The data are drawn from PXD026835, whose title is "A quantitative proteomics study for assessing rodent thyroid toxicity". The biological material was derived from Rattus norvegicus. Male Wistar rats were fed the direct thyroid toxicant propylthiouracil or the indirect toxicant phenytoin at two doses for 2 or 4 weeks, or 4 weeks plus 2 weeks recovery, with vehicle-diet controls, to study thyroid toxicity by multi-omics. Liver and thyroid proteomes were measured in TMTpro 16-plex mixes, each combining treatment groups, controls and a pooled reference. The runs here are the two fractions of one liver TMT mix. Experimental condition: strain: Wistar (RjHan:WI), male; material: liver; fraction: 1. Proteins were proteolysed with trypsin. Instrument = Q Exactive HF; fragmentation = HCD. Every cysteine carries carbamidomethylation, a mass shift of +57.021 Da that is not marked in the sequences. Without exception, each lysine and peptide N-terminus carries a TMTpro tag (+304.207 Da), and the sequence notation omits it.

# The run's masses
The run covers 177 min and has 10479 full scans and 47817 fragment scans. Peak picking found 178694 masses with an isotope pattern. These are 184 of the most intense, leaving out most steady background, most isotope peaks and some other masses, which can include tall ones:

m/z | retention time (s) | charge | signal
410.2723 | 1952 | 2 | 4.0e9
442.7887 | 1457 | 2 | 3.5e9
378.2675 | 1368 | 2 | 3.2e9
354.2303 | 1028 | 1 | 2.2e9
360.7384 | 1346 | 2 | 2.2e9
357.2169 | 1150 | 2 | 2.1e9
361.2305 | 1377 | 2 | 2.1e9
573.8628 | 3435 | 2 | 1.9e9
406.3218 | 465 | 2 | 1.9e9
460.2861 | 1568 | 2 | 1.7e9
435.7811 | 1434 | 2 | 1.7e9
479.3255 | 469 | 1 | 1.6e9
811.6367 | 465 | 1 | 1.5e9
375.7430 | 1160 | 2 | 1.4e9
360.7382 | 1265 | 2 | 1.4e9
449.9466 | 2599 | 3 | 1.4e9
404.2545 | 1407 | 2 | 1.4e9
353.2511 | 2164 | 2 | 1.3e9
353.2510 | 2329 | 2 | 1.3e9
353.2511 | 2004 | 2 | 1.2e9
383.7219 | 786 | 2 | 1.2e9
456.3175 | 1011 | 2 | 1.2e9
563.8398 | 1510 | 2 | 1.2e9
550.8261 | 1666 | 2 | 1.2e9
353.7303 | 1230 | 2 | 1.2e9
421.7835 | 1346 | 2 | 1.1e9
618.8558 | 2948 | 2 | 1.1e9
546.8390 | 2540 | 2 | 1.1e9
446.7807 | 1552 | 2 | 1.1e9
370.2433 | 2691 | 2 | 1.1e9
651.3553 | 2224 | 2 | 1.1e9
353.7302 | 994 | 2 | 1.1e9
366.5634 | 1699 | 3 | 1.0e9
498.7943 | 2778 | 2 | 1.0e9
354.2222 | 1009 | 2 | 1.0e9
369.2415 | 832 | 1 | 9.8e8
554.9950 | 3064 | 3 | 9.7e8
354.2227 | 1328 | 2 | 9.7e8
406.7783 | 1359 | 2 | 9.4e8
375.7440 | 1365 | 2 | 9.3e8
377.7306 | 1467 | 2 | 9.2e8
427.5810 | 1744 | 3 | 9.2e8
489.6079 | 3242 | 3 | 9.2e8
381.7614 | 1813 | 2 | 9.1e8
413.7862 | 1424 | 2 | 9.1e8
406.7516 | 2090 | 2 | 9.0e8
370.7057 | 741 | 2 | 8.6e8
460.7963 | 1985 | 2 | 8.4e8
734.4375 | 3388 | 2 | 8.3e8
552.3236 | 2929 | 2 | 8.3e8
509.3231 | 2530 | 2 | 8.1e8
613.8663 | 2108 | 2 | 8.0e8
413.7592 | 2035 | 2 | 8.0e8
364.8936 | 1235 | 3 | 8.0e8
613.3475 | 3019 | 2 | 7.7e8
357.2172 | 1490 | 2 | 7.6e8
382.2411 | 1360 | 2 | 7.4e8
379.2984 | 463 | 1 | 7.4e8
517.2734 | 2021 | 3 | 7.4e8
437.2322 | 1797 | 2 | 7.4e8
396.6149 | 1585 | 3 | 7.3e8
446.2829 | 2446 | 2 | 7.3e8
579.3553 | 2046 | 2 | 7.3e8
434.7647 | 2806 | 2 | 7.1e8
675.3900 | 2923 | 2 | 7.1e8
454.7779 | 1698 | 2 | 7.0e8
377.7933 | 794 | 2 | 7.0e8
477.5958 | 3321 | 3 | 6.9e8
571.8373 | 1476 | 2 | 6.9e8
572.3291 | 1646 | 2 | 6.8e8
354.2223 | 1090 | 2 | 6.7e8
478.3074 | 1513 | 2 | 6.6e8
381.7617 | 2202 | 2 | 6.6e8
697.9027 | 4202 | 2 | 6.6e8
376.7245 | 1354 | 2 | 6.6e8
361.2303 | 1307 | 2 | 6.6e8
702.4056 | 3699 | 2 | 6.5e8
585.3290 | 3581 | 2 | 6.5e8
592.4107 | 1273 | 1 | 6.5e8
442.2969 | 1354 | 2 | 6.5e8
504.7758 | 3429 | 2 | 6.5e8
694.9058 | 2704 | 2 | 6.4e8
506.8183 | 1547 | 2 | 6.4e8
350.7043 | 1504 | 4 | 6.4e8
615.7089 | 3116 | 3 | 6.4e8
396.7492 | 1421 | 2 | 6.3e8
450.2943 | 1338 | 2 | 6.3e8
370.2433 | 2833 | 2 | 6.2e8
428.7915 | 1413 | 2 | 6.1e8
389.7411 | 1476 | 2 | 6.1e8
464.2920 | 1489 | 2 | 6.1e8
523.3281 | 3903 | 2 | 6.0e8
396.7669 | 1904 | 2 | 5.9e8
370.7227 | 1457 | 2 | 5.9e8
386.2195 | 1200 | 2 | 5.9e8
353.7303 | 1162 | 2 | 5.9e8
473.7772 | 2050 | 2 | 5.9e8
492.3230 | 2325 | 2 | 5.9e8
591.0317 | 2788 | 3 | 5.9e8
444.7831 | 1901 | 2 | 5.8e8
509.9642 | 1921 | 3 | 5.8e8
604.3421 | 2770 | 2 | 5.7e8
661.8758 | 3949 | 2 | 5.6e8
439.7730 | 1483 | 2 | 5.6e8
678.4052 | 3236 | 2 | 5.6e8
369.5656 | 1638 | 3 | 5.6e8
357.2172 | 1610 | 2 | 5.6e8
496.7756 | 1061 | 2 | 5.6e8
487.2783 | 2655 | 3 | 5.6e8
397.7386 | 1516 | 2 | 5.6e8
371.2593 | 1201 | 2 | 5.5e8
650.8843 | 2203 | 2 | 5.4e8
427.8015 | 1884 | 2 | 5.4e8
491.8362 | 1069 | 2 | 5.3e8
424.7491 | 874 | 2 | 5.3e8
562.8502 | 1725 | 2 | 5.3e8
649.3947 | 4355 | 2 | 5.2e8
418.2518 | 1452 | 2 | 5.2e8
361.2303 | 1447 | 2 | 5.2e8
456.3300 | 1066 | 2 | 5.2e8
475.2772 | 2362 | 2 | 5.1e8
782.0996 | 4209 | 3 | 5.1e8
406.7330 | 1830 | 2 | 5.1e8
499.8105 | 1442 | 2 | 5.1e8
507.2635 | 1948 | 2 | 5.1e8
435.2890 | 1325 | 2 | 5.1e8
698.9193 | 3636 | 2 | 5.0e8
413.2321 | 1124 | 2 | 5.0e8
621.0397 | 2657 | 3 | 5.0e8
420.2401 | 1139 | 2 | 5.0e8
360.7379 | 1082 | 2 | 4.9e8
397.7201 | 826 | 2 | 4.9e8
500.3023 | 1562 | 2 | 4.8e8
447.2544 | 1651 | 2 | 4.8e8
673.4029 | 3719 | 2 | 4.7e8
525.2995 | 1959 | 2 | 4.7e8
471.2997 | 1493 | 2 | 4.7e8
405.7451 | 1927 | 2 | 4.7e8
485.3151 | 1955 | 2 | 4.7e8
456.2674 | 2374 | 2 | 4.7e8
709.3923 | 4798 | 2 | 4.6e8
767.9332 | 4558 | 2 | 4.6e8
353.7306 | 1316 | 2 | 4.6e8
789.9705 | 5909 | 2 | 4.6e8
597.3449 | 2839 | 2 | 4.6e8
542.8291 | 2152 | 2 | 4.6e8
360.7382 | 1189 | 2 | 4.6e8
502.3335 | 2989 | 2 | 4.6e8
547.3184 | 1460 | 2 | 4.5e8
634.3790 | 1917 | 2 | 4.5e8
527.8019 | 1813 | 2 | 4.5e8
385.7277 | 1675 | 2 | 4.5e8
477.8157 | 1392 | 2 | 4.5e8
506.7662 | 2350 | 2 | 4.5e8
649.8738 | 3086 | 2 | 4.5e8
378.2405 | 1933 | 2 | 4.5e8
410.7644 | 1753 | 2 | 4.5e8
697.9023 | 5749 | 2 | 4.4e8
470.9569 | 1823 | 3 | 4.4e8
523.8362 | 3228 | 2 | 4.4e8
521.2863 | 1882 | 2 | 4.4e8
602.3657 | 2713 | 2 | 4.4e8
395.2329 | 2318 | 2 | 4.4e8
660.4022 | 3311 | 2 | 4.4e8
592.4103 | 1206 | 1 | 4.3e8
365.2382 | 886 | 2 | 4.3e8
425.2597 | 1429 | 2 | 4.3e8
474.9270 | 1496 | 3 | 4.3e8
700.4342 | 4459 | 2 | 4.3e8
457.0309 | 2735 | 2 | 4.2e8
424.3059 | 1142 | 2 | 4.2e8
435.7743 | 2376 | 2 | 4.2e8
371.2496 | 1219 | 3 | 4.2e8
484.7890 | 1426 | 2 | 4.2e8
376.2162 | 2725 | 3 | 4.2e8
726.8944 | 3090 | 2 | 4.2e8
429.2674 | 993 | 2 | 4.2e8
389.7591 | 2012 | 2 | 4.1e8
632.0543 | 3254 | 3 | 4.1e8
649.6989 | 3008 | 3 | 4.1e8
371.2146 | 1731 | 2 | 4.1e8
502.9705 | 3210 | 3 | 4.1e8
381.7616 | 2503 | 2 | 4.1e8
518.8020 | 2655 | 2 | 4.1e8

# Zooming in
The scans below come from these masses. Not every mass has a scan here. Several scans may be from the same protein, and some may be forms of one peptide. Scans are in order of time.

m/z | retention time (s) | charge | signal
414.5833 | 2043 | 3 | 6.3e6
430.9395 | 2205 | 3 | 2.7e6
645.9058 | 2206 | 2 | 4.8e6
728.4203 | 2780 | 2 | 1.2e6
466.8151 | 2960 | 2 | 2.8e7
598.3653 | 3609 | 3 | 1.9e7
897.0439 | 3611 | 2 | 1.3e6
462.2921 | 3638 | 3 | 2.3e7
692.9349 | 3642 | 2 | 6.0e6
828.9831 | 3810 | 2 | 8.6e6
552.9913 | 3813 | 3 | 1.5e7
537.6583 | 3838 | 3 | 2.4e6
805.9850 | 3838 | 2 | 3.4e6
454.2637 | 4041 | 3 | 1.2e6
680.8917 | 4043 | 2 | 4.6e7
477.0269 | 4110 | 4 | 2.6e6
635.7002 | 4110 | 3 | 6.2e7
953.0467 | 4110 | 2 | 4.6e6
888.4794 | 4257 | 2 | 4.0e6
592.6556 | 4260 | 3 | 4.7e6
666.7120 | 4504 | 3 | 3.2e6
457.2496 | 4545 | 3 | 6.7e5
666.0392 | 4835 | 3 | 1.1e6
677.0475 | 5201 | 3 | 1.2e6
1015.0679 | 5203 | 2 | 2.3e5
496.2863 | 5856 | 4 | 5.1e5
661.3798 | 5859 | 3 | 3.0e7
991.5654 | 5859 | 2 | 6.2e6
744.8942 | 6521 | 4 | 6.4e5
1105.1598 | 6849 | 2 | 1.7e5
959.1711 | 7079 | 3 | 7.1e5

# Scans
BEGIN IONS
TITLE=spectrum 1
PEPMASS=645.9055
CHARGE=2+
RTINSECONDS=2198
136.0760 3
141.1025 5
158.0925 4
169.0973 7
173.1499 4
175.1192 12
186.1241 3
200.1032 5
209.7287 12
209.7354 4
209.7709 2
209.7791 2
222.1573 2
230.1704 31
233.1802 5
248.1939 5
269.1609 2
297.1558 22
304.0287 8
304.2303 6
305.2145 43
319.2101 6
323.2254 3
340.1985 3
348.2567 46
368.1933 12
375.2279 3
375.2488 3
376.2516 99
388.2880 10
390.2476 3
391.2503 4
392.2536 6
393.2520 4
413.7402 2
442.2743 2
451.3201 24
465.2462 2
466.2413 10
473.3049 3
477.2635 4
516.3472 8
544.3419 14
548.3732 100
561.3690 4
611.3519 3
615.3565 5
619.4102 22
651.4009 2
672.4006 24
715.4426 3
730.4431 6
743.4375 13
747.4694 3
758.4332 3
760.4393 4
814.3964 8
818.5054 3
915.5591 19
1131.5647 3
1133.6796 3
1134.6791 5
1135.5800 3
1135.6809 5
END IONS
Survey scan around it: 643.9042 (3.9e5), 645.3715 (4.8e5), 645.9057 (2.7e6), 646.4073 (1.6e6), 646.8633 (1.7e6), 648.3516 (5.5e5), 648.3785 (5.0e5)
Peptide call: APAQAPK (prob. 99%)
Fragment assignments: 141.1025 -> PA-CO internal, 169.0973 -> PA internal, 200.1032 -> AQ internal, 297.1558 -> PAQ internal, 305.2145 -> tag ion, 348.2567 -> a1, 368.1933 -> PAQA internal, 376.2516 -> b1, 451.3201 -> y1, 465.2462 -> PAQAP internal, 473.3049 -> b2, 516.3472 -> a3, 544.3419 -> b3, 548.3732 -> y2, 619.4102 -> y3, 672.4006 -> b4, 715.4426 -> a5, 730.4431 -> y4-NH3, 743.4375 -> b5, 747.4694 -> y4, 818.5054 -> y5, 915.5591 -> y6

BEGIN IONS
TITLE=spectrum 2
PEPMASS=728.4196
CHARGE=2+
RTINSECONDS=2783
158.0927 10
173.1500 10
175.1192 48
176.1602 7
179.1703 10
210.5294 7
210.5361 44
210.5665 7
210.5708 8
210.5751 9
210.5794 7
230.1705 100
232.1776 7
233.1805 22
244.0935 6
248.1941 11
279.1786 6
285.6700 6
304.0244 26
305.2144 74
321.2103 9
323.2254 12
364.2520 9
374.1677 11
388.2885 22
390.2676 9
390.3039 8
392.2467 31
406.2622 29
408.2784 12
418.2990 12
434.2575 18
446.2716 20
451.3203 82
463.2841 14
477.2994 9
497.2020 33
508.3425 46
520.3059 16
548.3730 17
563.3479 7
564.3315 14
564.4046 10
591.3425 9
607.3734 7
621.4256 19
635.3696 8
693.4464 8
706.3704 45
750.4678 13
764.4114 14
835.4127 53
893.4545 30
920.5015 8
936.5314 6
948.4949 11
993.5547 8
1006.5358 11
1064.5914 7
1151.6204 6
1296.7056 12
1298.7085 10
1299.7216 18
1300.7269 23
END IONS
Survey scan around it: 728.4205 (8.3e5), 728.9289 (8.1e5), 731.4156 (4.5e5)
Peptide call: SAGADEIGK (prob. 99%)
Fragment assignments: 244.0935 -> GAD internal, 305.2144 -> tag ion, 364.2520 -> a1, 392.2467 -> b1, 451.3203 -> y1, 463.2841 -> b2, 508.3425 -> y2, 520.3059 -> b3, 563.3479 -> a4, 591.3425 -> b4, 621.4256 -> y3, 706.3704 -> b5, 750.4678 -> y4, 835.4127 -> b6, 920.5015 -> a7, 936.5314 -> y6, 948.4949 -> b7, 993.5547 -> y7, 1064.5914 -> y8

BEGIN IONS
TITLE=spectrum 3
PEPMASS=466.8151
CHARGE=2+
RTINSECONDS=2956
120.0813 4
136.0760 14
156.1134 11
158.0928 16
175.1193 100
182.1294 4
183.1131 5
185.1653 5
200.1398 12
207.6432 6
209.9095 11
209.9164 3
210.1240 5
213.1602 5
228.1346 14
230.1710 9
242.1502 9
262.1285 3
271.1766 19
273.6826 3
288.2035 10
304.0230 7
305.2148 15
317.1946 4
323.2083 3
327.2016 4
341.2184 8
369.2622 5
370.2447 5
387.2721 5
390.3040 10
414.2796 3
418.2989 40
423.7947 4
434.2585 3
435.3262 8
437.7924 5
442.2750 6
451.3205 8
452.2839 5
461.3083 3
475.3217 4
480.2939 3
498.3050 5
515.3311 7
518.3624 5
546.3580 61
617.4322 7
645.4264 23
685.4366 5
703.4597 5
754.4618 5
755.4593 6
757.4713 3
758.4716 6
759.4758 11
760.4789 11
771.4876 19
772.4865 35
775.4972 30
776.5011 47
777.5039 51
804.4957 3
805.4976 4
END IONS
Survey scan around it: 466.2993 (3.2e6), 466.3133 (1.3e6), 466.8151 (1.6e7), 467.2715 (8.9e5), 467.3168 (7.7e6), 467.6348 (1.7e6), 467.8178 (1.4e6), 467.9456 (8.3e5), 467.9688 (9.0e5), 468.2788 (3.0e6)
Peptide call: no peptide assigned

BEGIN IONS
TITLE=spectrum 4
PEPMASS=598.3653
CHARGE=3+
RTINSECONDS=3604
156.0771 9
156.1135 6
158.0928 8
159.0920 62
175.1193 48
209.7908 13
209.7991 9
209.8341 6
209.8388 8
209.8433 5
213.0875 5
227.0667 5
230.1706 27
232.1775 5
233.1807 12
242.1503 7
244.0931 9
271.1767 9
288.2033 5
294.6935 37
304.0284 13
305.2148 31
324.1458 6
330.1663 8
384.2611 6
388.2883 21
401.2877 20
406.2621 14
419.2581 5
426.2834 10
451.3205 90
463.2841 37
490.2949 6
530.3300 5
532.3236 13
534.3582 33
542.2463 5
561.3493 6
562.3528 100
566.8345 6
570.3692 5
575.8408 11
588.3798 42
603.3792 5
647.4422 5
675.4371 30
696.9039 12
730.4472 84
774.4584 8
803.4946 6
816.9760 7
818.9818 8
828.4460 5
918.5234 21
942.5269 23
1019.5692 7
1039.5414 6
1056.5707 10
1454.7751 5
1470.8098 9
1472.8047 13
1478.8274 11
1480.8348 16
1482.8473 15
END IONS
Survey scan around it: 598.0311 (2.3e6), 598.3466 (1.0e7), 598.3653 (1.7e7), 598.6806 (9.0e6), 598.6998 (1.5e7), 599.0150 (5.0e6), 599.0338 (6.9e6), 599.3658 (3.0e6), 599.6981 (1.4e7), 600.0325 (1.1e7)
Peptide call: KNPDSLELIR (prob. 99%)
Fragment assignments: 158.0928 -> y1-NH3, 175.1193 -> y1, 271.1767 -> y2-NH3, 288.2033 -> y2, 305.2148 -> tag ion, 330.1663 -> SLE internal, 384.2611 -> y3-NH3, 401.2877 -> y3, 426.2834 -> b2++, 530.3300 -> y4, 532.3236 -> b4++, 542.2463 -> PDSLE internal, 566.8345 -> b5-H2O++, 575.8408 -> b5++, 696.9039 -> b7++, 730.4472 -> y6, 828.4460 -> y7-NH3, 942.5269 -> y8, 1039.5414 -> y9-NH3, 1056.5707 -> y9
Apparently also in the isolation window: TGVIQDTWHK, charge 3, m/z 598.35; its peaks: 451.3205 -> y1, 463.2841 -> b2, 562.3528 -> b3, 588.3798 -> y2, 675.4371 -> b4, 774.4584 -> y3, 803.4946 -> b5, 918.5234 -> b6, 1019.5692 -> b7

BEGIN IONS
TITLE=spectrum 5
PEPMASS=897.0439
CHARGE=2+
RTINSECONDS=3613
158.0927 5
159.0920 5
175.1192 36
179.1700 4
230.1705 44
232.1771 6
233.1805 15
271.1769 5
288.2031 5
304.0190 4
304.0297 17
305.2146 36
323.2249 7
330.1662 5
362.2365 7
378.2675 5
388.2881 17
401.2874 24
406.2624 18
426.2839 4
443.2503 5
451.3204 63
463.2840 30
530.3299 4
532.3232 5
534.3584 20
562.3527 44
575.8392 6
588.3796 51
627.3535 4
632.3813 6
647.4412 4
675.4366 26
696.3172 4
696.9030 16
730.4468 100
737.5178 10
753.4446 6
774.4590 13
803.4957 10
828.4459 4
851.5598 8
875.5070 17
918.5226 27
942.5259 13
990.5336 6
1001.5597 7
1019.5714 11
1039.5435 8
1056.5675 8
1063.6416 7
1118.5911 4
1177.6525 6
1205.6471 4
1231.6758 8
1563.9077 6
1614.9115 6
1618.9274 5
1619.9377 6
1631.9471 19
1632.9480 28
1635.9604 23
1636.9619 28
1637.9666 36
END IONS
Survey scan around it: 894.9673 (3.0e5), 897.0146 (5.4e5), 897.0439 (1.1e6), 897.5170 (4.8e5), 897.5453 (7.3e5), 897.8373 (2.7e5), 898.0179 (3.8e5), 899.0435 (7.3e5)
The same neutral mass as scan 4, at another charge and at about the same time. Recurring here: scan 4's b7++, y1, y2, y3, y4, y6, y8 and y9.
Peptide call: KNPDSLELIR (prob. 99%)
Fragment assignments: 158.0927 -> y1-NH3, 175.1192 -> y1, 271.1769 -> y2-NH3, 288.2031 -> y2, 305.2146 -> tag ion, 330.1662 -> SLE internal, 401.2874 -> y3, 443.2503 -> SLEL internal, 530.3299 -> y4, 575.8392 -> b5++, 632.3813 -> b6++, 696.9030 -> b7++, 730.4468 -> y6, 737.5178 -> b1, 753.4446 -> b8++, 828.4459 -> y7-NH3, 851.5598 -> b2, 942.5259 -> y8, 1039.5435 -> y9-NH3, 1056.5675 -> y9, 1063.6416 -> b4

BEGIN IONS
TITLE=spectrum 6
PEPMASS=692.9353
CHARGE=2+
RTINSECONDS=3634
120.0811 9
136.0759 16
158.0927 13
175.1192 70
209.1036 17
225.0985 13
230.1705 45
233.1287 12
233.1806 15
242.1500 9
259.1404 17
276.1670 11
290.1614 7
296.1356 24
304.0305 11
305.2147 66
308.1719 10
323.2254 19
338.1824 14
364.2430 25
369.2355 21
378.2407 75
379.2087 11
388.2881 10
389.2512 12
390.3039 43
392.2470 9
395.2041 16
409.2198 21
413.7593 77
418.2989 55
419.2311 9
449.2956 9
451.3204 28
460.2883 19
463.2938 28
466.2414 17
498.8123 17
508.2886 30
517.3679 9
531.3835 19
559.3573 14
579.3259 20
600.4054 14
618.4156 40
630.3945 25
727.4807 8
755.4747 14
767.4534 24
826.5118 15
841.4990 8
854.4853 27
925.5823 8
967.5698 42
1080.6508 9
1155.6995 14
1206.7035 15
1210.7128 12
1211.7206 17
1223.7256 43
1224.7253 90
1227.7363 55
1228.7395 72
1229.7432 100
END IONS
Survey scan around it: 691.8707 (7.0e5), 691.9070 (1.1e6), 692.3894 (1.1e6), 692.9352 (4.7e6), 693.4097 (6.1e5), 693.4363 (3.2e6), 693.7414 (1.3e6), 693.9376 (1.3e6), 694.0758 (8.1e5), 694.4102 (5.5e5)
Peptide call: ILSHAVALTR (prob. 99%)
Fragment assignments: 158.0927 -> y1-NH3, 175.1192 -> y1, 242.1500 -> AVA internal, 259.1404 -> y2-NH3, 276.1670 -> y2, 296.1356 -> SHA internal, 305.2147 -> tag ion, 308.1719 -> HAV internal, 338.1824 -> LSH internal, 379.2087 -> HAVA internal, 389.2512 -> y3, 390.3039 -> a1, 395.2041 -> SHAV internal, 409.2198 -> LSHA internal, 413.7593 -> b5++, 418.2989 -> b1, 419.2311 -> y8-NH3++, 460.2883 -> y4, 463.2938 -> b6++, 498.8123 -> b7++, 531.3835 -> b2, 559.3573 -> y5, 600.4054 -> b3-H2O, 618.4156 -> b3, 630.3945 -> y6, 727.4807 -> a4, 755.4747 -> b4, 767.4534 -> y7, 826.5118 -> b5, 854.4853 -> y8, 925.5823 -> b6, 967.5698 -> y9

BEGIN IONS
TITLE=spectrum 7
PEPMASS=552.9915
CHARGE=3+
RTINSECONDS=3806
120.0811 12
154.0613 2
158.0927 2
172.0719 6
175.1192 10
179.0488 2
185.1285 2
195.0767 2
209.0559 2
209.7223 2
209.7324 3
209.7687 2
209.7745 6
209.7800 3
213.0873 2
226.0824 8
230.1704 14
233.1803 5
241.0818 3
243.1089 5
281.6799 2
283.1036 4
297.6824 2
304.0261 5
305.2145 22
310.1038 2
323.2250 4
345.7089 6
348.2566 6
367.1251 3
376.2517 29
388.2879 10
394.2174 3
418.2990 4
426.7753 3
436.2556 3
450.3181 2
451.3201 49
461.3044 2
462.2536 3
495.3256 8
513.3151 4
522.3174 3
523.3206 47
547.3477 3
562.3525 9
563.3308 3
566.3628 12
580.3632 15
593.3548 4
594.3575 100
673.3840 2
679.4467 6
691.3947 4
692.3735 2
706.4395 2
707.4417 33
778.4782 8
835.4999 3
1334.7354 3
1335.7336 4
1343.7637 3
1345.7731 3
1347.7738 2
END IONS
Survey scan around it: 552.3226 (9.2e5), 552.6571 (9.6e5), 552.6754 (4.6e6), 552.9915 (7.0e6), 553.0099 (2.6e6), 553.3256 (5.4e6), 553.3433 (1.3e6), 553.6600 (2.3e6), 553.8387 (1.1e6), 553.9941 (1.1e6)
Peptide call: AFAAIGEQNK (prob. 85%); else AFAIAGEQNK (prob. 10%)
Fragment assignments (top candidate): 120.0811 -> imm(F), 185.1285 -> AI internal, 243.1089 -> QN internal, 305.2145 -> tag ion, 348.2566 -> a1, 376.2517 -> b1, 451.3201 -> y1, 495.3256 -> a2, 523.3206 -> b2, 566.3628 -> a3, 594.3575 -> b3, 778.4782 -> b5, 835.4999 -> b6

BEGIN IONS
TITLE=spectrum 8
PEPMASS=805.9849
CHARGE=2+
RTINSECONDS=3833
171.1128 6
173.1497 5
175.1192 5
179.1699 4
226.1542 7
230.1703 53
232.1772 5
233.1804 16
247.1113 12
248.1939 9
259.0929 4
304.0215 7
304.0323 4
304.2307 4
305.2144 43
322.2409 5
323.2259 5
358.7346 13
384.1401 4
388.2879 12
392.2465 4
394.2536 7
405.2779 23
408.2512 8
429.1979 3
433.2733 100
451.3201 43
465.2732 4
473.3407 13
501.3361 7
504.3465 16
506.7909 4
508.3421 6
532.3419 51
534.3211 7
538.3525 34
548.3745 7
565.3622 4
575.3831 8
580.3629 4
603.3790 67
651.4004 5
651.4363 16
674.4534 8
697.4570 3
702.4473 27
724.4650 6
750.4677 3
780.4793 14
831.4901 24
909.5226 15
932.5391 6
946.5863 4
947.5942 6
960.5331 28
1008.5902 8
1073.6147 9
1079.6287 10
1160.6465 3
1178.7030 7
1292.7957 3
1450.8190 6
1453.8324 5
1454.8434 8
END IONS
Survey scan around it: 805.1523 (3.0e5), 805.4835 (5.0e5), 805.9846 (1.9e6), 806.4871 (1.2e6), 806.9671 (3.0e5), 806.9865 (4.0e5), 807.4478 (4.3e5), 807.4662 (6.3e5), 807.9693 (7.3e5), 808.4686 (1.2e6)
Peptide call: QVAVEELSK (prob. 99%)
Fragment assignments: 171.1128 -> VA internal, 259.0929 -> EE internal, 305.2144 -> tag ion, 405.2779 -> a1, 429.1979 -> AVEE internal, 433.2733 -> b1, 451.3201 -> y1, 504.3465 -> a2, 532.3419 -> b2, 538.3525 -> y2, 575.3831 -> a3, 603.3790 -> b3, 651.4363 -> y3, 674.4534 -> a4, 702.4473 -> b4, 780.4793 -> y4, 831.4901 -> b5, 909.5226 -> y5, 932.5391 -> a6, 960.5331 -> b6, 1008.5902 -> y6, 1073.6147 -> b7, 1079.6287 -> y7, 1160.6465 -> b8, 1178.7030 -> y8

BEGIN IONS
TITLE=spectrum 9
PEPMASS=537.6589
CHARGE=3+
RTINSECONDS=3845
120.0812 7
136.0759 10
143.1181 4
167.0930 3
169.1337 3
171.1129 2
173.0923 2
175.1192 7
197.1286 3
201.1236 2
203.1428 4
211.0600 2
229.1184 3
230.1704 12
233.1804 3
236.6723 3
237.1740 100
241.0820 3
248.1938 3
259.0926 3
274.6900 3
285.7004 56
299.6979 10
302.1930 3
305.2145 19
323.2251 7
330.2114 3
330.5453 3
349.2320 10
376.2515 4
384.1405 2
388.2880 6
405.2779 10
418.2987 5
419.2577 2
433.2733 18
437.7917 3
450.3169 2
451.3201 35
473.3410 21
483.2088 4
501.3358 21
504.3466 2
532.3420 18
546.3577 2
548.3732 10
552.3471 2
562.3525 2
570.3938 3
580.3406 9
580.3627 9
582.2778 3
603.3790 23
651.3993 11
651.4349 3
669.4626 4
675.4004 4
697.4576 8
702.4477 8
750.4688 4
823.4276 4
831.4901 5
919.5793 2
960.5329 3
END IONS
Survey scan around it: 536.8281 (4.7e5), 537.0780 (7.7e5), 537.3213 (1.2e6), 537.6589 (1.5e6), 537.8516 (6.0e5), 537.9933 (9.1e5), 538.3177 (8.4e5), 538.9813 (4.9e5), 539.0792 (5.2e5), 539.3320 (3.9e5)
Same neutral mass as scan 8, at another charge and at about the same time. Shared peaks include that scan's b1, b2, b3, b4, b5, b6, y1 and y3.
Peptide call: QVAVEELSK (prob. 99%)
Fragment assignments: 305.2145 -> tag ion, 405.2779 -> a1, 433.2733 -> b1, 451.3201 -> y1, 504.3466 -> a2, 532.3420 -> b2, 603.3790 -> b3, 651.4349 -> y3, 702.4477 -> b4, 831.4901 -> b5, 960.5329 -> b6

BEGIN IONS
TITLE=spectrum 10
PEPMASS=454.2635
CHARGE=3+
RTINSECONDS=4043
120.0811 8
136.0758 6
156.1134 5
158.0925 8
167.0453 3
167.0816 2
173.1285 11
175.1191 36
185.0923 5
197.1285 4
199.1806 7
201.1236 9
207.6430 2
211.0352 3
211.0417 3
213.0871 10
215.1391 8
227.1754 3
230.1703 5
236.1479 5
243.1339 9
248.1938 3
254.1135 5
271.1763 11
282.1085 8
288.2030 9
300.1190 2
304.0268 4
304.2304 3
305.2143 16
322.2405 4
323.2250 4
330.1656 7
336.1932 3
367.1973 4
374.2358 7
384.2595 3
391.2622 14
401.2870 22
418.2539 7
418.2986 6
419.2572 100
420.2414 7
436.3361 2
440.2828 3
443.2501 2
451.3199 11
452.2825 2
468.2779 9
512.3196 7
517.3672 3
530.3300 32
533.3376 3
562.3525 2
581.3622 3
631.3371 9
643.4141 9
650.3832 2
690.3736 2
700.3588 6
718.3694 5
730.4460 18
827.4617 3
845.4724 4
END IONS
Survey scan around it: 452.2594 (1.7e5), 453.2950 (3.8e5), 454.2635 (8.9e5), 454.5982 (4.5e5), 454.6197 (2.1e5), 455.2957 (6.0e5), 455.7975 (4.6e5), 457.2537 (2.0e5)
Compared with scan 5, the neutral mass is about 432.30 Da lighter. The peaks in common include that scan's y1, y2, y3, y4 and y6. Moved by the same mass: that scan's b2 to 419.2572 (b1 here), b4 to 631.3371 (b3 here).
Peptide call: NPDSLELIR (prob. 99%)
Fragment assignments: 158.0925 -> y1-NH3, 173.1285 -> SL-CO internal, 175.1191 -> y1, 185.0923 -> PD-CO internal, 199.1806 -> LI-CO internal, 201.1236 -> SL internal, 213.0871 -> PD internal, 215.1391 -> LE-CO internal, 227.1754 -> LI internal, 243.1339 -> LE internal, 271.1763 -> y2-NH3, 282.1085 -> PDS-H2O internal, 288.2030 -> y2, 300.1190 -> PDS internal, 305.2143 -> tag ion, 330.1656 -> SLE internal, 384.2595 -> y3-NH3, 391.2622 -> a1, 401.2870 -> y3, 419.2572 -> b1, 443.2501 -> SLEL internal, 512.3196 -> y4-H2O, 530.3300 -> y4, 631.3371 -> b3, 643.4141 -> y5, 690.3736 -> a4, 700.3588 -> b4-H2O, 718.3694 -> b4, 730.4460 -> y6, 827.4617 -> y7-H2O, 845.4724 -> y7

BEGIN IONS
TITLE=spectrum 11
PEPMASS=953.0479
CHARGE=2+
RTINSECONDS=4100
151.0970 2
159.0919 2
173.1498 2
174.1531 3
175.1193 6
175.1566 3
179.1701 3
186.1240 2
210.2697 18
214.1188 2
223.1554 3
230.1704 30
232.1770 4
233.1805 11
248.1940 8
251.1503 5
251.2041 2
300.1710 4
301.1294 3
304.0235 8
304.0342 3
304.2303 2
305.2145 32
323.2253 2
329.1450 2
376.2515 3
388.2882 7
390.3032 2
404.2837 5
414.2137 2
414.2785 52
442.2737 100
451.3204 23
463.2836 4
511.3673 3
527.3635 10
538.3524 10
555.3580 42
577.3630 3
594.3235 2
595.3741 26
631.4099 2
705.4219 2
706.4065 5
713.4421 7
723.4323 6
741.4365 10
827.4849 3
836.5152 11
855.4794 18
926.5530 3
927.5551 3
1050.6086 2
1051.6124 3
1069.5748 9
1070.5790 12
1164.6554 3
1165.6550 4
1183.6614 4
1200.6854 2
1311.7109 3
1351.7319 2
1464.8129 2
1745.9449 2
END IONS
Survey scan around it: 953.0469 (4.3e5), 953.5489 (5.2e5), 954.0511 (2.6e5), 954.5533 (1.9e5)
Peptide call: HLWNVDLQGSK (prob. 99%)
Fragment assignments: 159.0919 -> imm(W), 186.1240 -> NV-CO internal, 214.1188 -> NV internal, 300.1710 -> LW internal, 301.1294 -> WN internal, 305.2145 -> tag ion, 329.1450 -> NVD internal, 414.2137 -> LWN internal, 414.2785 -> a1, 442.2737 -> b1, 451.3204 -> y1, 527.3635 -> a2, 538.3524 -> y2, 555.3580 -> b2, 577.3630 -> y3-H2O, 595.3741 -> y3, 705.4219 -> y4-H2O, 706.4065 -> y4-NH3, 713.4421 -> a3, 723.4323 -> y4, 741.4365 -> b3, 827.4849 -> a4, 836.5152 -> y5, 855.4794 -> b4, 1050.6086 -> y7, 1051.6124 -> y7 iso1, 1069.5748 -> b6, 1164.6554 -> y8

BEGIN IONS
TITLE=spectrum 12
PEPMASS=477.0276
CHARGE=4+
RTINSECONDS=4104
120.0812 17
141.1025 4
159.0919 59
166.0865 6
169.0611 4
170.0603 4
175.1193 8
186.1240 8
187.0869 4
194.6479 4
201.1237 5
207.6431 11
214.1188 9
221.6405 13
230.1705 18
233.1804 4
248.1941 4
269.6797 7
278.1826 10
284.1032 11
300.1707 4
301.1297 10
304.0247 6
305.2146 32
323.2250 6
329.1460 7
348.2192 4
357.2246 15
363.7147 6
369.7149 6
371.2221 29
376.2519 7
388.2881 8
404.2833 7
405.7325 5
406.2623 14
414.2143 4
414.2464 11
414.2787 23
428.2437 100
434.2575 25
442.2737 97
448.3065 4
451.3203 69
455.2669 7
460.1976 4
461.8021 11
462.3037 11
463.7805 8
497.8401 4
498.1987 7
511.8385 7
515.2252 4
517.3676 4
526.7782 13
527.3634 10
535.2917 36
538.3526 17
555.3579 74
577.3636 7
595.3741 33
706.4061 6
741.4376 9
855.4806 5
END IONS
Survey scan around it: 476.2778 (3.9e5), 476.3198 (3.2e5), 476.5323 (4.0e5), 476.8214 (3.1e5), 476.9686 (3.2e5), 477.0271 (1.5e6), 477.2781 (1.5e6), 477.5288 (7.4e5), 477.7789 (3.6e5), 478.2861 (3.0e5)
The same neutral mass as scan 11, at another charge and at about the same time. Recurring here: that scan's b1, b2, b3, b4, y1, y2 and y3.
Peptide call: HLWNVDLQGSK (prob. 99%)
Fragment assignments: 159.0919 -> imm(W), 186.1240 -> NV-CO internal, 214.1188 -> NV internal, 221.6405 -> b1++, 269.6797 -> y2++, 278.1826 -> b2++, 300.1707 -> LW internal, 301.1297 -> WN internal, 305.2146 -> tag ion, 329.1460 -> NVD internal, 371.2221 -> b3++, 414.2143 -> LWN internal, 414.2787 -> a1, 428.2437 -> b4++, 442.2737 -> b1, 451.3203 -> y1, 515.2252 -> WNVD internal, 526.7782 -> b6-NH3++, 527.3634 -> a2, 535.2917 -> b6++, 538.3526 -> y2, 555.3579 -> b2, 577.3636 -> y3-H2O, 595.3741 -> y3, 706.4061 -> y4-NH3, 741.4376 -> b3, 855.4806 -> b4

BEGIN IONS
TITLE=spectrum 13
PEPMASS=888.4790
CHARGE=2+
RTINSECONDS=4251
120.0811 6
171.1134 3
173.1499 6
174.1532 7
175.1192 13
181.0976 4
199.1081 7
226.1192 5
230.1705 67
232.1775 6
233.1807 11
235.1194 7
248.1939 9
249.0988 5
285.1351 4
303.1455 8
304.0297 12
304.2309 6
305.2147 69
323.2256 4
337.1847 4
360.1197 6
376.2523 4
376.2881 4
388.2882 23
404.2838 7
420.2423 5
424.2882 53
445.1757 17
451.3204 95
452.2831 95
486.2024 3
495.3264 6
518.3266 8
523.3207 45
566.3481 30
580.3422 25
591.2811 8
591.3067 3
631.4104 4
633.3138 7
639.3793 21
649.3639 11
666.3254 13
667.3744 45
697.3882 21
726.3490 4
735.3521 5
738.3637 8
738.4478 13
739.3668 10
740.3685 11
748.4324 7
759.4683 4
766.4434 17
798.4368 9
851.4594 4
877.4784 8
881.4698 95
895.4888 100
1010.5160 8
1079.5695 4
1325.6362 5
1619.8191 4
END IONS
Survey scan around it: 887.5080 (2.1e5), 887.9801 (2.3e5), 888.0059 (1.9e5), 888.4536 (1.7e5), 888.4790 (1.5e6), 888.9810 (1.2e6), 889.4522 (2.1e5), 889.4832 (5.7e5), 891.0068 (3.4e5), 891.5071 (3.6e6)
Peptide call: FAGSVDPTMDK (prob. 99%)
Fragment assignments: 120.0811 -> imm(F), 171.1134 -> PT-CO internal, 181.0976 -> PT-H2O internal, 199.1081 -> PT internal, 305.2147 -> tag ion, 424.2882 -> a1, 445.1757 -> DPTM internal, 451.3204 -> y1, 452.2831 -> b1, 495.3264 -> a2, 523.3207 -> b2, 566.3481 -> y2, 580.3422 -> b3, 639.3793 -> a4, 649.3639 -> b4-H2O, 667.3744 -> b4, 697.3882 -> y3, 738.4478 -> a5, 748.4324 -> b5-H2O, 766.4434 -> b5, 798.4368 -> y4, 877.4784 -> y5-H2O, 881.4698 -> b6, 895.4888 -> y5, 1010.5160 -> y6, 1079.5695 -> b8, 1325.6362 -> b10

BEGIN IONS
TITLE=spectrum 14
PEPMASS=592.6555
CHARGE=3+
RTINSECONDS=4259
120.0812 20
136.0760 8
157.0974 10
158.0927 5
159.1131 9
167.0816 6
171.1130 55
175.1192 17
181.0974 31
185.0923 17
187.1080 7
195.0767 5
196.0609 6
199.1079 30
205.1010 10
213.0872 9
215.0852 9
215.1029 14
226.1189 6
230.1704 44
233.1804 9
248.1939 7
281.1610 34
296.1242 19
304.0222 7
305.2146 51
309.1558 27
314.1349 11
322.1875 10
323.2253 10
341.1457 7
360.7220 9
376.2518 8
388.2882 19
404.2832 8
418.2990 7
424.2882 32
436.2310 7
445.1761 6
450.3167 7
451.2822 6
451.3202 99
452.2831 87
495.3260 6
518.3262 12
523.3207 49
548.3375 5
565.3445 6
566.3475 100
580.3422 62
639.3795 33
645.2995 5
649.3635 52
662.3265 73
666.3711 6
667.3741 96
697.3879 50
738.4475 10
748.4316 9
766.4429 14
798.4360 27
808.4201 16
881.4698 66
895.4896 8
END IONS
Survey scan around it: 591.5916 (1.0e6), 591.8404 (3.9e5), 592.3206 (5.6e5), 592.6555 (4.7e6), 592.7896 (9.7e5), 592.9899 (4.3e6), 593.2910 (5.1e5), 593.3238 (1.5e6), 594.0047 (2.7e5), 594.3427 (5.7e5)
The same neutral mass as scan 13, in a different charge state and at about the same time. Recurring here: scan 13's b4, b5, b6, y1, y2, y3, y4 and y5.
Peptide call: FAGSVDPTMDK (prob. 99%)
Fragment assignments: 120.0812 -> imm(F), 159.1131 -> SV-CO internal, 171.1130 -> PT-CO internal, 181.0974 -> PT-H2O internal, 185.0923 -> DP-CO internal, 187.1080 -> SV internal, 199.1079 -> PT internal, 213.0872 -> DP internal, 215.1029 -> VD internal, 296.1242 -> DPT-H2O internal, 305.2146 -> tag ion, 314.1349 -> DPT internal, 424.2882 -> a1, 445.1761 -> DPTM internal, 451.3202 -> y1, 452.2831 -> b1, 495.3260 -> a2, 523.3207 -> b2, 548.3375 -> y2-H2O, 566.3475 -> y2, 580.3422 -> b3, 639.3795 -> a4, 649.3635 -> b4-H2O, 667.3741 -> b4, 697.3879 -> y3, 738.4475 -> a5, 748.4316 -> b5-H2O, 766.4429 -> b5, 798.4360 -> y4, 881.4698 -> b6, 895.4896 -> y5

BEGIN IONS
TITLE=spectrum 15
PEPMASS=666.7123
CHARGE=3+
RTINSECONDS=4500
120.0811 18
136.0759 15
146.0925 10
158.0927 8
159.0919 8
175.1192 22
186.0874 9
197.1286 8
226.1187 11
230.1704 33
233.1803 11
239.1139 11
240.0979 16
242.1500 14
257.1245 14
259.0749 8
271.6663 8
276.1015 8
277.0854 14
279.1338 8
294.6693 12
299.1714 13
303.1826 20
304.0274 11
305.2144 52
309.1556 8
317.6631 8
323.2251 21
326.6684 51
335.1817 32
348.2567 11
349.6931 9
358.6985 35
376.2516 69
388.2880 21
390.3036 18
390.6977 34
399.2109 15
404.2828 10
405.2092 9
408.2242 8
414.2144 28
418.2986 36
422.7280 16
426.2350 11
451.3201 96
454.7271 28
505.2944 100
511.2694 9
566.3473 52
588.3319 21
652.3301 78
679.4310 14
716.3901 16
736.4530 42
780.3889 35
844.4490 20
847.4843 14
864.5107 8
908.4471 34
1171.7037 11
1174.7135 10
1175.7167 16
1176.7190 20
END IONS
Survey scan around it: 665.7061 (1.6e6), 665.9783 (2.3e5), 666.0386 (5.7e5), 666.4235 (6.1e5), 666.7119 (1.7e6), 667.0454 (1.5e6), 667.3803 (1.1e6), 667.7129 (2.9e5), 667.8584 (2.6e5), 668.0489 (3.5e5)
Peptide call: AEM(ox)QQILQGLDK (prob. 99%)
Fragment assignments: 299.1714 -> LQG internal, 305.2144 -> tag ion, 348.2567 -> a1, 376.2516 -> b1, 451.3201 -> y1, 505.2944 -> b2, 566.3473 -> y2, 588.3319 -> b3-CH4SO, 652.3301 -> b3, 679.4310 -> y3, 716.3901 -> b4-CH4SO, 736.4530 -> y4, 780.3889 -> b4, 844.4490 -> b5-CH4SO, 847.4843 -> y5-NH3, 864.5107 -> y5, 908.4471 -> b5

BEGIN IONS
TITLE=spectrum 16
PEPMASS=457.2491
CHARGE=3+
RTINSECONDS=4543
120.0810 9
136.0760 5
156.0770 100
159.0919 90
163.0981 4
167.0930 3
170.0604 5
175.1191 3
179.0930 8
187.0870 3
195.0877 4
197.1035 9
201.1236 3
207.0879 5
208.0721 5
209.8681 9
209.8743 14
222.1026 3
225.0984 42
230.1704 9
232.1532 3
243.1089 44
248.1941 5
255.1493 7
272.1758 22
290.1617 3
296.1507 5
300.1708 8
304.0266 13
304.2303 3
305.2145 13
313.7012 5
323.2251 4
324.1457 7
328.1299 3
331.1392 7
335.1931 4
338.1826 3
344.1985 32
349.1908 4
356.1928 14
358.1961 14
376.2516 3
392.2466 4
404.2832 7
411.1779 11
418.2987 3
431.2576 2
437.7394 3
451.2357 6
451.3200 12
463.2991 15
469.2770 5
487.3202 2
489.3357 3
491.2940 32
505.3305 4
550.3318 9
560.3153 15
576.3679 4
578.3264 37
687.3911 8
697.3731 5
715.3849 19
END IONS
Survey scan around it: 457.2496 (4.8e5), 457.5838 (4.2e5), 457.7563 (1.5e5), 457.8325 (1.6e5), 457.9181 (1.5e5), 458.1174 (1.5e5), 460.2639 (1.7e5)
Peptide call: WSHWILSH (prob. 99%)
Fragment assignments: 156.0770 -> y1, 159.0919 -> imm(W), 201.1236 -> LS internal, 225.0984 -> y2-H2O, 243.1089 -> y2, 272.1758 -> WI-CO internal, 296.1507 -> HW-CO internal, 300.1708 -> WI internal, 305.2145 -> tag ion, 324.1457 -> HW internal, 338.1826 -> y3-H2O, 349.1908 -> b3-H2O++, 356.1928 -> y3, 358.1961 -> b3++, 411.1779 -> SHW internal, 451.2357 -> b4++, 463.2991 -> a1, 469.2770 -> y4, 491.2940 -> b1, 550.3318 -> a2, 560.3153 -> b2-H2O, 578.3264 -> b2, 687.3911 -> a3, 697.3731 -> b3-H2O, 715.3849 -> b3

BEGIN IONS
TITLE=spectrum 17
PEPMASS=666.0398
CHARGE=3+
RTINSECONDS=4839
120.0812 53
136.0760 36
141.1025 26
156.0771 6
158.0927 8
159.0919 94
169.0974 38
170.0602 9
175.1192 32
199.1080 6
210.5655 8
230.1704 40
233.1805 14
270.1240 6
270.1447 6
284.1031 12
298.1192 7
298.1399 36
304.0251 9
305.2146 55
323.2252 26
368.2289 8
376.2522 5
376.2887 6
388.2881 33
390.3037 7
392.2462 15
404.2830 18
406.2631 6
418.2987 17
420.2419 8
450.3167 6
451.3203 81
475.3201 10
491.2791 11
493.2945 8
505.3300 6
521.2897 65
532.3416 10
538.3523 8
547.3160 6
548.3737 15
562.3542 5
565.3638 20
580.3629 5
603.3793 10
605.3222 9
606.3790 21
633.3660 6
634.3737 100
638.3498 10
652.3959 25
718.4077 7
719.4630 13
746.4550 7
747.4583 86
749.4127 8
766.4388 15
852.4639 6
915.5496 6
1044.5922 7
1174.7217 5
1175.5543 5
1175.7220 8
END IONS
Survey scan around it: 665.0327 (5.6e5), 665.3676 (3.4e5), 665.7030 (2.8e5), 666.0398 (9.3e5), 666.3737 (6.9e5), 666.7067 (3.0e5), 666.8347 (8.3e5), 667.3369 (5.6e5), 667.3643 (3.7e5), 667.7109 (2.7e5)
Peptide call: SELLPAEWNSNK (prob. 99%)
Fragment assignments: 141.1025 -> PA-CO internal, 159.0919 -> imm(W), 169.0974 -> PA internal, 298.1399 -> PAE internal, 305.2146 -> tag ion, 392.2462 -> b1, 451.3203 -> y1, 493.2945 -> a2, 521.2897 -> b2, 565.3638 -> y2, 606.3790 -> a3, 634.3737 -> b3, 652.3959 -> y3, 719.4630 -> a4, 747.4583 -> b4, 749.4127 -> y4-NH3, 766.4388 -> y4, 915.5496 -> b6, 1044.5922 -> b7

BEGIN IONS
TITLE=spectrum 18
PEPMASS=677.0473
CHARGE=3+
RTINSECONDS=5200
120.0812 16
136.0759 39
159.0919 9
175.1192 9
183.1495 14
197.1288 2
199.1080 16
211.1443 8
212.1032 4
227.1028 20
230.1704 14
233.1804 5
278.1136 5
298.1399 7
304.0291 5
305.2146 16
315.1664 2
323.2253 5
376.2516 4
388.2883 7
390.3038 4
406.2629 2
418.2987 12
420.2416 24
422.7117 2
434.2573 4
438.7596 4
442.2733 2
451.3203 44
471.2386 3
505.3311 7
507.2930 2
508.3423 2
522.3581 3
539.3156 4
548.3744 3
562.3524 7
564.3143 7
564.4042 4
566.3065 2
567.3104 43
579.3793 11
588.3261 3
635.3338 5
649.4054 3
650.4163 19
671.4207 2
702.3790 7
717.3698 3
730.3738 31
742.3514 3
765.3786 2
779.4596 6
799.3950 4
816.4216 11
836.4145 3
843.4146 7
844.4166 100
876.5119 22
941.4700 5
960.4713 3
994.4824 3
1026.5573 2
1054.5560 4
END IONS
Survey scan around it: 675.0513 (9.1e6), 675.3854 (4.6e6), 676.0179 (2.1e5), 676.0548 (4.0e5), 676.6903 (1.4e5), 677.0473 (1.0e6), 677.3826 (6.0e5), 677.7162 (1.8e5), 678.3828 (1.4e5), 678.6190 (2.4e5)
Peptide call: DFYNPLVPEAQK (prob. 99%)
Fragment assignments: 120.0812 -> imm(F), 136.0759 -> imm(Y), 183.1495 -> PL-CO internal, 197.1288 -> VP internal, 199.1080 -> PE-CO internal, 211.1443 -> PL internal, 212.1032 -> NP internal, 227.1028 -> PE internal, 278.1136 -> YN internal, 298.1399 -> PEA internal, 305.2146 -> tag ion, 420.2416 -> b1, 438.7596 -> y5++, 451.3203 -> y1, 539.3156 -> a2, 562.3524 -> y2-NH3, 567.3104 -> b2, 579.3793 -> y2, 650.4163 -> y3, 702.3790 -> a3, 730.3738 -> b3, 779.4596 -> y4, 816.4216 -> a4, 844.4166 -> b4, 876.5119 -> y5, 941.4700 -> b5, 1026.5573 -> a6, 1054.5560 -> b6

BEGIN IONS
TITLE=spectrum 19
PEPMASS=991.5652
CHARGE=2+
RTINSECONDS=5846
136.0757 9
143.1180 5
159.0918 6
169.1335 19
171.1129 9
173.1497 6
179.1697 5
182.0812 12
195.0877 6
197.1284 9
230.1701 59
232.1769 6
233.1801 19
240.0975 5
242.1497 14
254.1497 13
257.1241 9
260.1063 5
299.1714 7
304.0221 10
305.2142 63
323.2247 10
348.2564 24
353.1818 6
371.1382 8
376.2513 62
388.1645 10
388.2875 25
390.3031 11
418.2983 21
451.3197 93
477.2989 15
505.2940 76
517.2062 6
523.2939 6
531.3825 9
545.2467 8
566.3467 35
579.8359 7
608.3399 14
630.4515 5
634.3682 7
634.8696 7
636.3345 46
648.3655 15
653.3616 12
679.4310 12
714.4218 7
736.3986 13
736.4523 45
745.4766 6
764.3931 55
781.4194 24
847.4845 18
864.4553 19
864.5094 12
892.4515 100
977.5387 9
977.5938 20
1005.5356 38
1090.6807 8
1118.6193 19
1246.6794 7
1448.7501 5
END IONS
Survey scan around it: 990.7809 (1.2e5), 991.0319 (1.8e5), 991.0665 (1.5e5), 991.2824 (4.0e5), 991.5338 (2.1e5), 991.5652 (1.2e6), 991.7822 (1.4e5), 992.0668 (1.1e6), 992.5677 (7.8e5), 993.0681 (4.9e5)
Relative to scan 15, this peptide measures about 16.00 Da lighter. Recurring here: scan 15's b1, b2, y1, y2, y3, y4 and y5. Moved by the same mass: scan 15's b3 to 636.3345, b4 to 764.3931, b5 to 892.4515.
Peptide call: AEMQQILQGLDK (prob. 99%)
Fragment assignments: 143.1180 -> GL-CO internal, 171.1129 -> GL internal, 242.1497 -> QI internal, 257.1241 -> QQ internal, 260.1063 -> MQ internal, 299.1714 -> LQG internal, 305.2142 -> tag ion, 348.2564 -> a1, 376.2513 -> b1, 388.1645 -> MQQ internal, 451.3197 -> y1, 477.2989 -> a2, 505.2940 -> b2, 517.2062 -> EMQQ internal, 566.3467 -> y2, 608.3399 -> a3, 636.3345 -> b3, 679.4310 -> y3, 736.3986 -> a4, 736.4523 -> y4, 764.3931 -> b4, 847.4845 -> y5-NH3, 864.4553 -> a5, 864.5094 -> y5, 892.4515 -> b5, 977.5387 -> a6, 977.5938 -> y6, 1005.5356 -> b6, 1090.6807 -> y7, 1118.6193 -> b7, 1246.6794 -> b8

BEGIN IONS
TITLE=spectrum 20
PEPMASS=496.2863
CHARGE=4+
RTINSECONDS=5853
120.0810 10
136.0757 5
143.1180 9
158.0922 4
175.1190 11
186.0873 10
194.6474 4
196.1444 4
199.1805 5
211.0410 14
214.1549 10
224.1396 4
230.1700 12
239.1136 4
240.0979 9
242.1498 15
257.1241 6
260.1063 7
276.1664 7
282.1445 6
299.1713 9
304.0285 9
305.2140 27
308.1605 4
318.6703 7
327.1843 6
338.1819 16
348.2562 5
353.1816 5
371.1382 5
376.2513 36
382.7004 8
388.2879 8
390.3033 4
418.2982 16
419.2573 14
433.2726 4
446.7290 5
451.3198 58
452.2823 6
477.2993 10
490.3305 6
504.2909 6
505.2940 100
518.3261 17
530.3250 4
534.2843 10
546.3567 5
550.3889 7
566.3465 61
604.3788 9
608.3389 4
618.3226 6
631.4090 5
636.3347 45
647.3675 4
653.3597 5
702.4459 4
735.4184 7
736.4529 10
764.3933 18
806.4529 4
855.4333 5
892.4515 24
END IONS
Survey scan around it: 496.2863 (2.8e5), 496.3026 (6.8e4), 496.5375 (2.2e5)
The same neutral mass as scan 19, in a different charge state and at about the same time. The peaks in common include that scan's b1, b2, b3, b4, b5, y1, y2 and y4.
Peptide call: AEMQQILQGLDK (prob. 99%)
Fragment assignments: 158.0922 -> QG-CO internal, 186.0873 -> QG internal, 214.1549 -> QI-CO internal, 242.1498 -> QI internal, 257.1241 -> QQ internal, 260.1063 -> MQ internal, 299.1713 -> LQG internal, 305.2140 -> tag ion, 348.2562 -> a1, 376.2513 -> b1, 451.3198 -> y1, 477.2993 -> a2, 505.2940 -> b2, 566.3465 -> y2, 608.3389 -> a3, 618.3226 -> b3-H2O, 636.3347 -> b3, 736.4529 -> y4, 764.3933 -> b4, 892.4515 -> b5

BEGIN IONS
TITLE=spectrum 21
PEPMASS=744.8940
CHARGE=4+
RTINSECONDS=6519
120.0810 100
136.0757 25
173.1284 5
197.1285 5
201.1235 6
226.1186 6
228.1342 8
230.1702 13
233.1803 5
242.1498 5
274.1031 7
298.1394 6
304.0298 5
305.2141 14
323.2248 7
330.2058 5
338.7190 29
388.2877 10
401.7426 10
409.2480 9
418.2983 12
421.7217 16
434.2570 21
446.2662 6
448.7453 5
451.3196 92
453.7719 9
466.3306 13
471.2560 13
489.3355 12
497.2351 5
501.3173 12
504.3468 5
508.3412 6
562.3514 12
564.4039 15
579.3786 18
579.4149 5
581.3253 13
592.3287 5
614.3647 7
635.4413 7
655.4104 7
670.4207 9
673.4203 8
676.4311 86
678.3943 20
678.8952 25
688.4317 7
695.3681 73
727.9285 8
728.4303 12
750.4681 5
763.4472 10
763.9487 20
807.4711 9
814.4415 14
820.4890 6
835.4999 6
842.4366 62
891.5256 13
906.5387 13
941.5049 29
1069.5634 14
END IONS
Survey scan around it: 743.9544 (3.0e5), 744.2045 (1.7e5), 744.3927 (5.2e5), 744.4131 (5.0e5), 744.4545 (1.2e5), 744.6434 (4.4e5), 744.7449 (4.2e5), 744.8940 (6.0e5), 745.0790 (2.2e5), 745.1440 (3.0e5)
Peptide call: EFNFVQLSDAYSTGSSLM(ox)PQK as its M+3 isotope (prob. 90%)
Fragment assignments: 120.0810 -> imm(F), 136.0757 -> imm(Y), 173.1284 -> LS-CO internal, 201.1235 -> LS internal, 226.1186 -> PQ internal, 228.1342 -> VQ internal, 242.1498 -> QL internal, 274.1031 -> SDA internal, 305.2141 -> tag ion, 330.2058 -> y3-NH3++, 338.7190 -> y3++, 434.2570 -> b1, 451.3196 -> y1, 562.3514 -> y2-NH3, 579.3786 -> y2, 581.3253 -> b2, 676.4311 -> y3, 695.3681 -> b3, 814.4415 -> a4, 842.4366 -> b4, 941.5049 -> b5, 1069.5634 -> b6

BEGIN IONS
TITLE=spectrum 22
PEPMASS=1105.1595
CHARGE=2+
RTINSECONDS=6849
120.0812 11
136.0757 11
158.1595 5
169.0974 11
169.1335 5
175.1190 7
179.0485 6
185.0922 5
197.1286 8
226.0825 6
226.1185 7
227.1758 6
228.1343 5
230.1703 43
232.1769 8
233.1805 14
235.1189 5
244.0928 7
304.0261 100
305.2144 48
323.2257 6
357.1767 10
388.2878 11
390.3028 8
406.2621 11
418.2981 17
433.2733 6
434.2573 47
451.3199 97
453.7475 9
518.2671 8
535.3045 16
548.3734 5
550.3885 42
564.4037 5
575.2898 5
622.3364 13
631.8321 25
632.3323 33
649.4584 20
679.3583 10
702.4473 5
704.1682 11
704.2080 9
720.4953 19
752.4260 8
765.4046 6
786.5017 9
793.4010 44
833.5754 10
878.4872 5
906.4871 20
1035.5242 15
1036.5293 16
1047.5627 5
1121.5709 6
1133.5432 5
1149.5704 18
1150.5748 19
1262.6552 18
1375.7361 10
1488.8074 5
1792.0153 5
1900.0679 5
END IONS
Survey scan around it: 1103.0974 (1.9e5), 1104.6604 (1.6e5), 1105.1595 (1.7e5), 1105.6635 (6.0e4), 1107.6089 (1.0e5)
Peptide call: no reliable match

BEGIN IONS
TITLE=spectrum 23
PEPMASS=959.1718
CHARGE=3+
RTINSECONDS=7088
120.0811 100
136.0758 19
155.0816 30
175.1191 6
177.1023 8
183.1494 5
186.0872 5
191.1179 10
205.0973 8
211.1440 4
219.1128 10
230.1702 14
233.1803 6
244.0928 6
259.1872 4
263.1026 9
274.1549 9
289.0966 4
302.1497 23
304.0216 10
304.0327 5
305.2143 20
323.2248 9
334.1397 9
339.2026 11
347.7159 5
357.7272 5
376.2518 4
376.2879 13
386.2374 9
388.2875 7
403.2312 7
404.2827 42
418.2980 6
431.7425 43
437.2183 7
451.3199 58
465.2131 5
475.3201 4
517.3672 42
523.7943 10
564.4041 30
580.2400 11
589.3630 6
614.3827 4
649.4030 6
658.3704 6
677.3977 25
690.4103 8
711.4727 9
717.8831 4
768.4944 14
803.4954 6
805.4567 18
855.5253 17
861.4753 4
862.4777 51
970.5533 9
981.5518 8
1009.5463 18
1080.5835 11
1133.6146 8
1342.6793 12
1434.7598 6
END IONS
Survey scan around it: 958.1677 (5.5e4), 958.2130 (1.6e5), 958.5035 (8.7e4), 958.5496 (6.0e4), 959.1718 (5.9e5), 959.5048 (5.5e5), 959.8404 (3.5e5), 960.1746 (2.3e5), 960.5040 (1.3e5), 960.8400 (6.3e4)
Peptide call: VLCQGFAFDVPGFYDSGFLK (prob. 99%)
Fragment assignments: 120.0811 -> imm(F), 136.0758 -> imm(Y), 155.0816 -> PG internal, 177.1023 -> GF-CO internal, 186.0872 -> QG internal, 191.1179 -> FA-CO internal, 205.0973 -> GF internal, 219.1128 -> FA internal, 263.1026 -> FD internal, 289.0966 -> CQ internal, 302.1497 -> PGF internal, 305.2143 -> tag ion, 334.1397 -> AFD internal, 376.2879 -> a1, 404.2827 -> b1, 451.3199 -> y1, 465.2131 -> PGFY internal, 517.3672 -> b2, 564.4041 -> y2, 580.2400 -> PGFYD internal, 649.4030 -> a3, 677.3977 -> b3, 711.4727 -> y3, 717.8831 -> y10++, 768.4944 -> y4, 805.4567 -> b4, 855.5253 -> y5, 862.4777 -> b5, 970.5533 -> y6, 981.5518 -> a6, 1009.5463 -> b6, 1080.5835 -> b7, 1133.6146 -> y7, 1342.6793 -> b9, 1434.7598 -> y10

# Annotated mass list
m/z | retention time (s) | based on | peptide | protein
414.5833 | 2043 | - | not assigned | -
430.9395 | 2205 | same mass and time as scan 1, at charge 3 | APAQAPK | Rpl29
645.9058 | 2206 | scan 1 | APAQAPK | Rpl29
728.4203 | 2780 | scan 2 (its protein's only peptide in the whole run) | SAGADEIGK | Dazap1 (rests on one peptide)
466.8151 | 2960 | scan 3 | not assigned | -
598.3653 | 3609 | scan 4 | KNPDSLELIR | Asl
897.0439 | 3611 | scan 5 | KNPDSLELIR | Asl
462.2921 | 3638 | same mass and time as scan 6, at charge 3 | ILSHAVALTR | Asl
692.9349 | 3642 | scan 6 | ILSHAVALTR | Asl
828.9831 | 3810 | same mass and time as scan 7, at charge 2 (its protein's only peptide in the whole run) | AFAAIGEQNK | Lin28b (rests on one peptide)
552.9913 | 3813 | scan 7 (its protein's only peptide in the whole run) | AFAAIGEQNK | Lin28b (rests on one peptide)
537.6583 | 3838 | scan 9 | QVAVEELSK | Nqo2
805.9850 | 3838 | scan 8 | QVAVEELSK | Nqo2
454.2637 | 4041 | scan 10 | NPDSLELIR | Asl
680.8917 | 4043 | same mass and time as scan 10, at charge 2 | NPDSLELIR | Asl
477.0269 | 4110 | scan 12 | HLWNVDLQGSK | Asl
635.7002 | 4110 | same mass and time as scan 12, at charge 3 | HLWNVDLQGSK | Asl
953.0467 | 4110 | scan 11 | HLWNVDLQGSK | Asl
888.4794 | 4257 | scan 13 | FAGSVDPTMDK | Asl
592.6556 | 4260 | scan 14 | FAGSVDPTMDK | Asl
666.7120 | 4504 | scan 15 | AEM(ox)QQILQGLDK | Asl
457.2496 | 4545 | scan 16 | WSHWILSH | Asl
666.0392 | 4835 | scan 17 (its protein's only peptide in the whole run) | SELLPAEWNSNK | Psmf1 (rests on one peptide)
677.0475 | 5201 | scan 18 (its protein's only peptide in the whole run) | DFYNPLVPEAQK | Cldn3 (rests on one peptide)
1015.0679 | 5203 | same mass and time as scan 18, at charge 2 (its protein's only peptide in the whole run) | DFYNPLVPEAQK | Cldn3 (rests on one peptide)
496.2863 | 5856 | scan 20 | AEMQQILQGLDK | Asl
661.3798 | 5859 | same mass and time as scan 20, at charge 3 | AEMQQILQGLDK | Asl
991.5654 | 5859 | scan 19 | AEMQQILQGLDK | Asl
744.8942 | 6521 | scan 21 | EFNFVQLSDAYSTGSSLM(ox)PQK as its M+3 isotope | Asl
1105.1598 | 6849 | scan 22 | not assigned | -
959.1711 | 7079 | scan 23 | VLCQGFAFDVPGFYDSGFLK | Nqo2

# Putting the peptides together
- Scans 4, 5, 6, 10, 11, 12, 13, 14, 15, 16, 19, 20 and 21: 8 peptides of Argininosuccinate lyase (Asl, P20673). These scans cover residues 13-23, 33-43, 58-69, 169-182 and 267-297 of its 461 residues.
- Scans 8, 9 and 23: 2 peptides of Ribosyldihydronicotinamide dehydrogenase [quinone] (Nqo2, Q6AY80). These scans cover residues 24-32 and 120-139 of its 231 residues.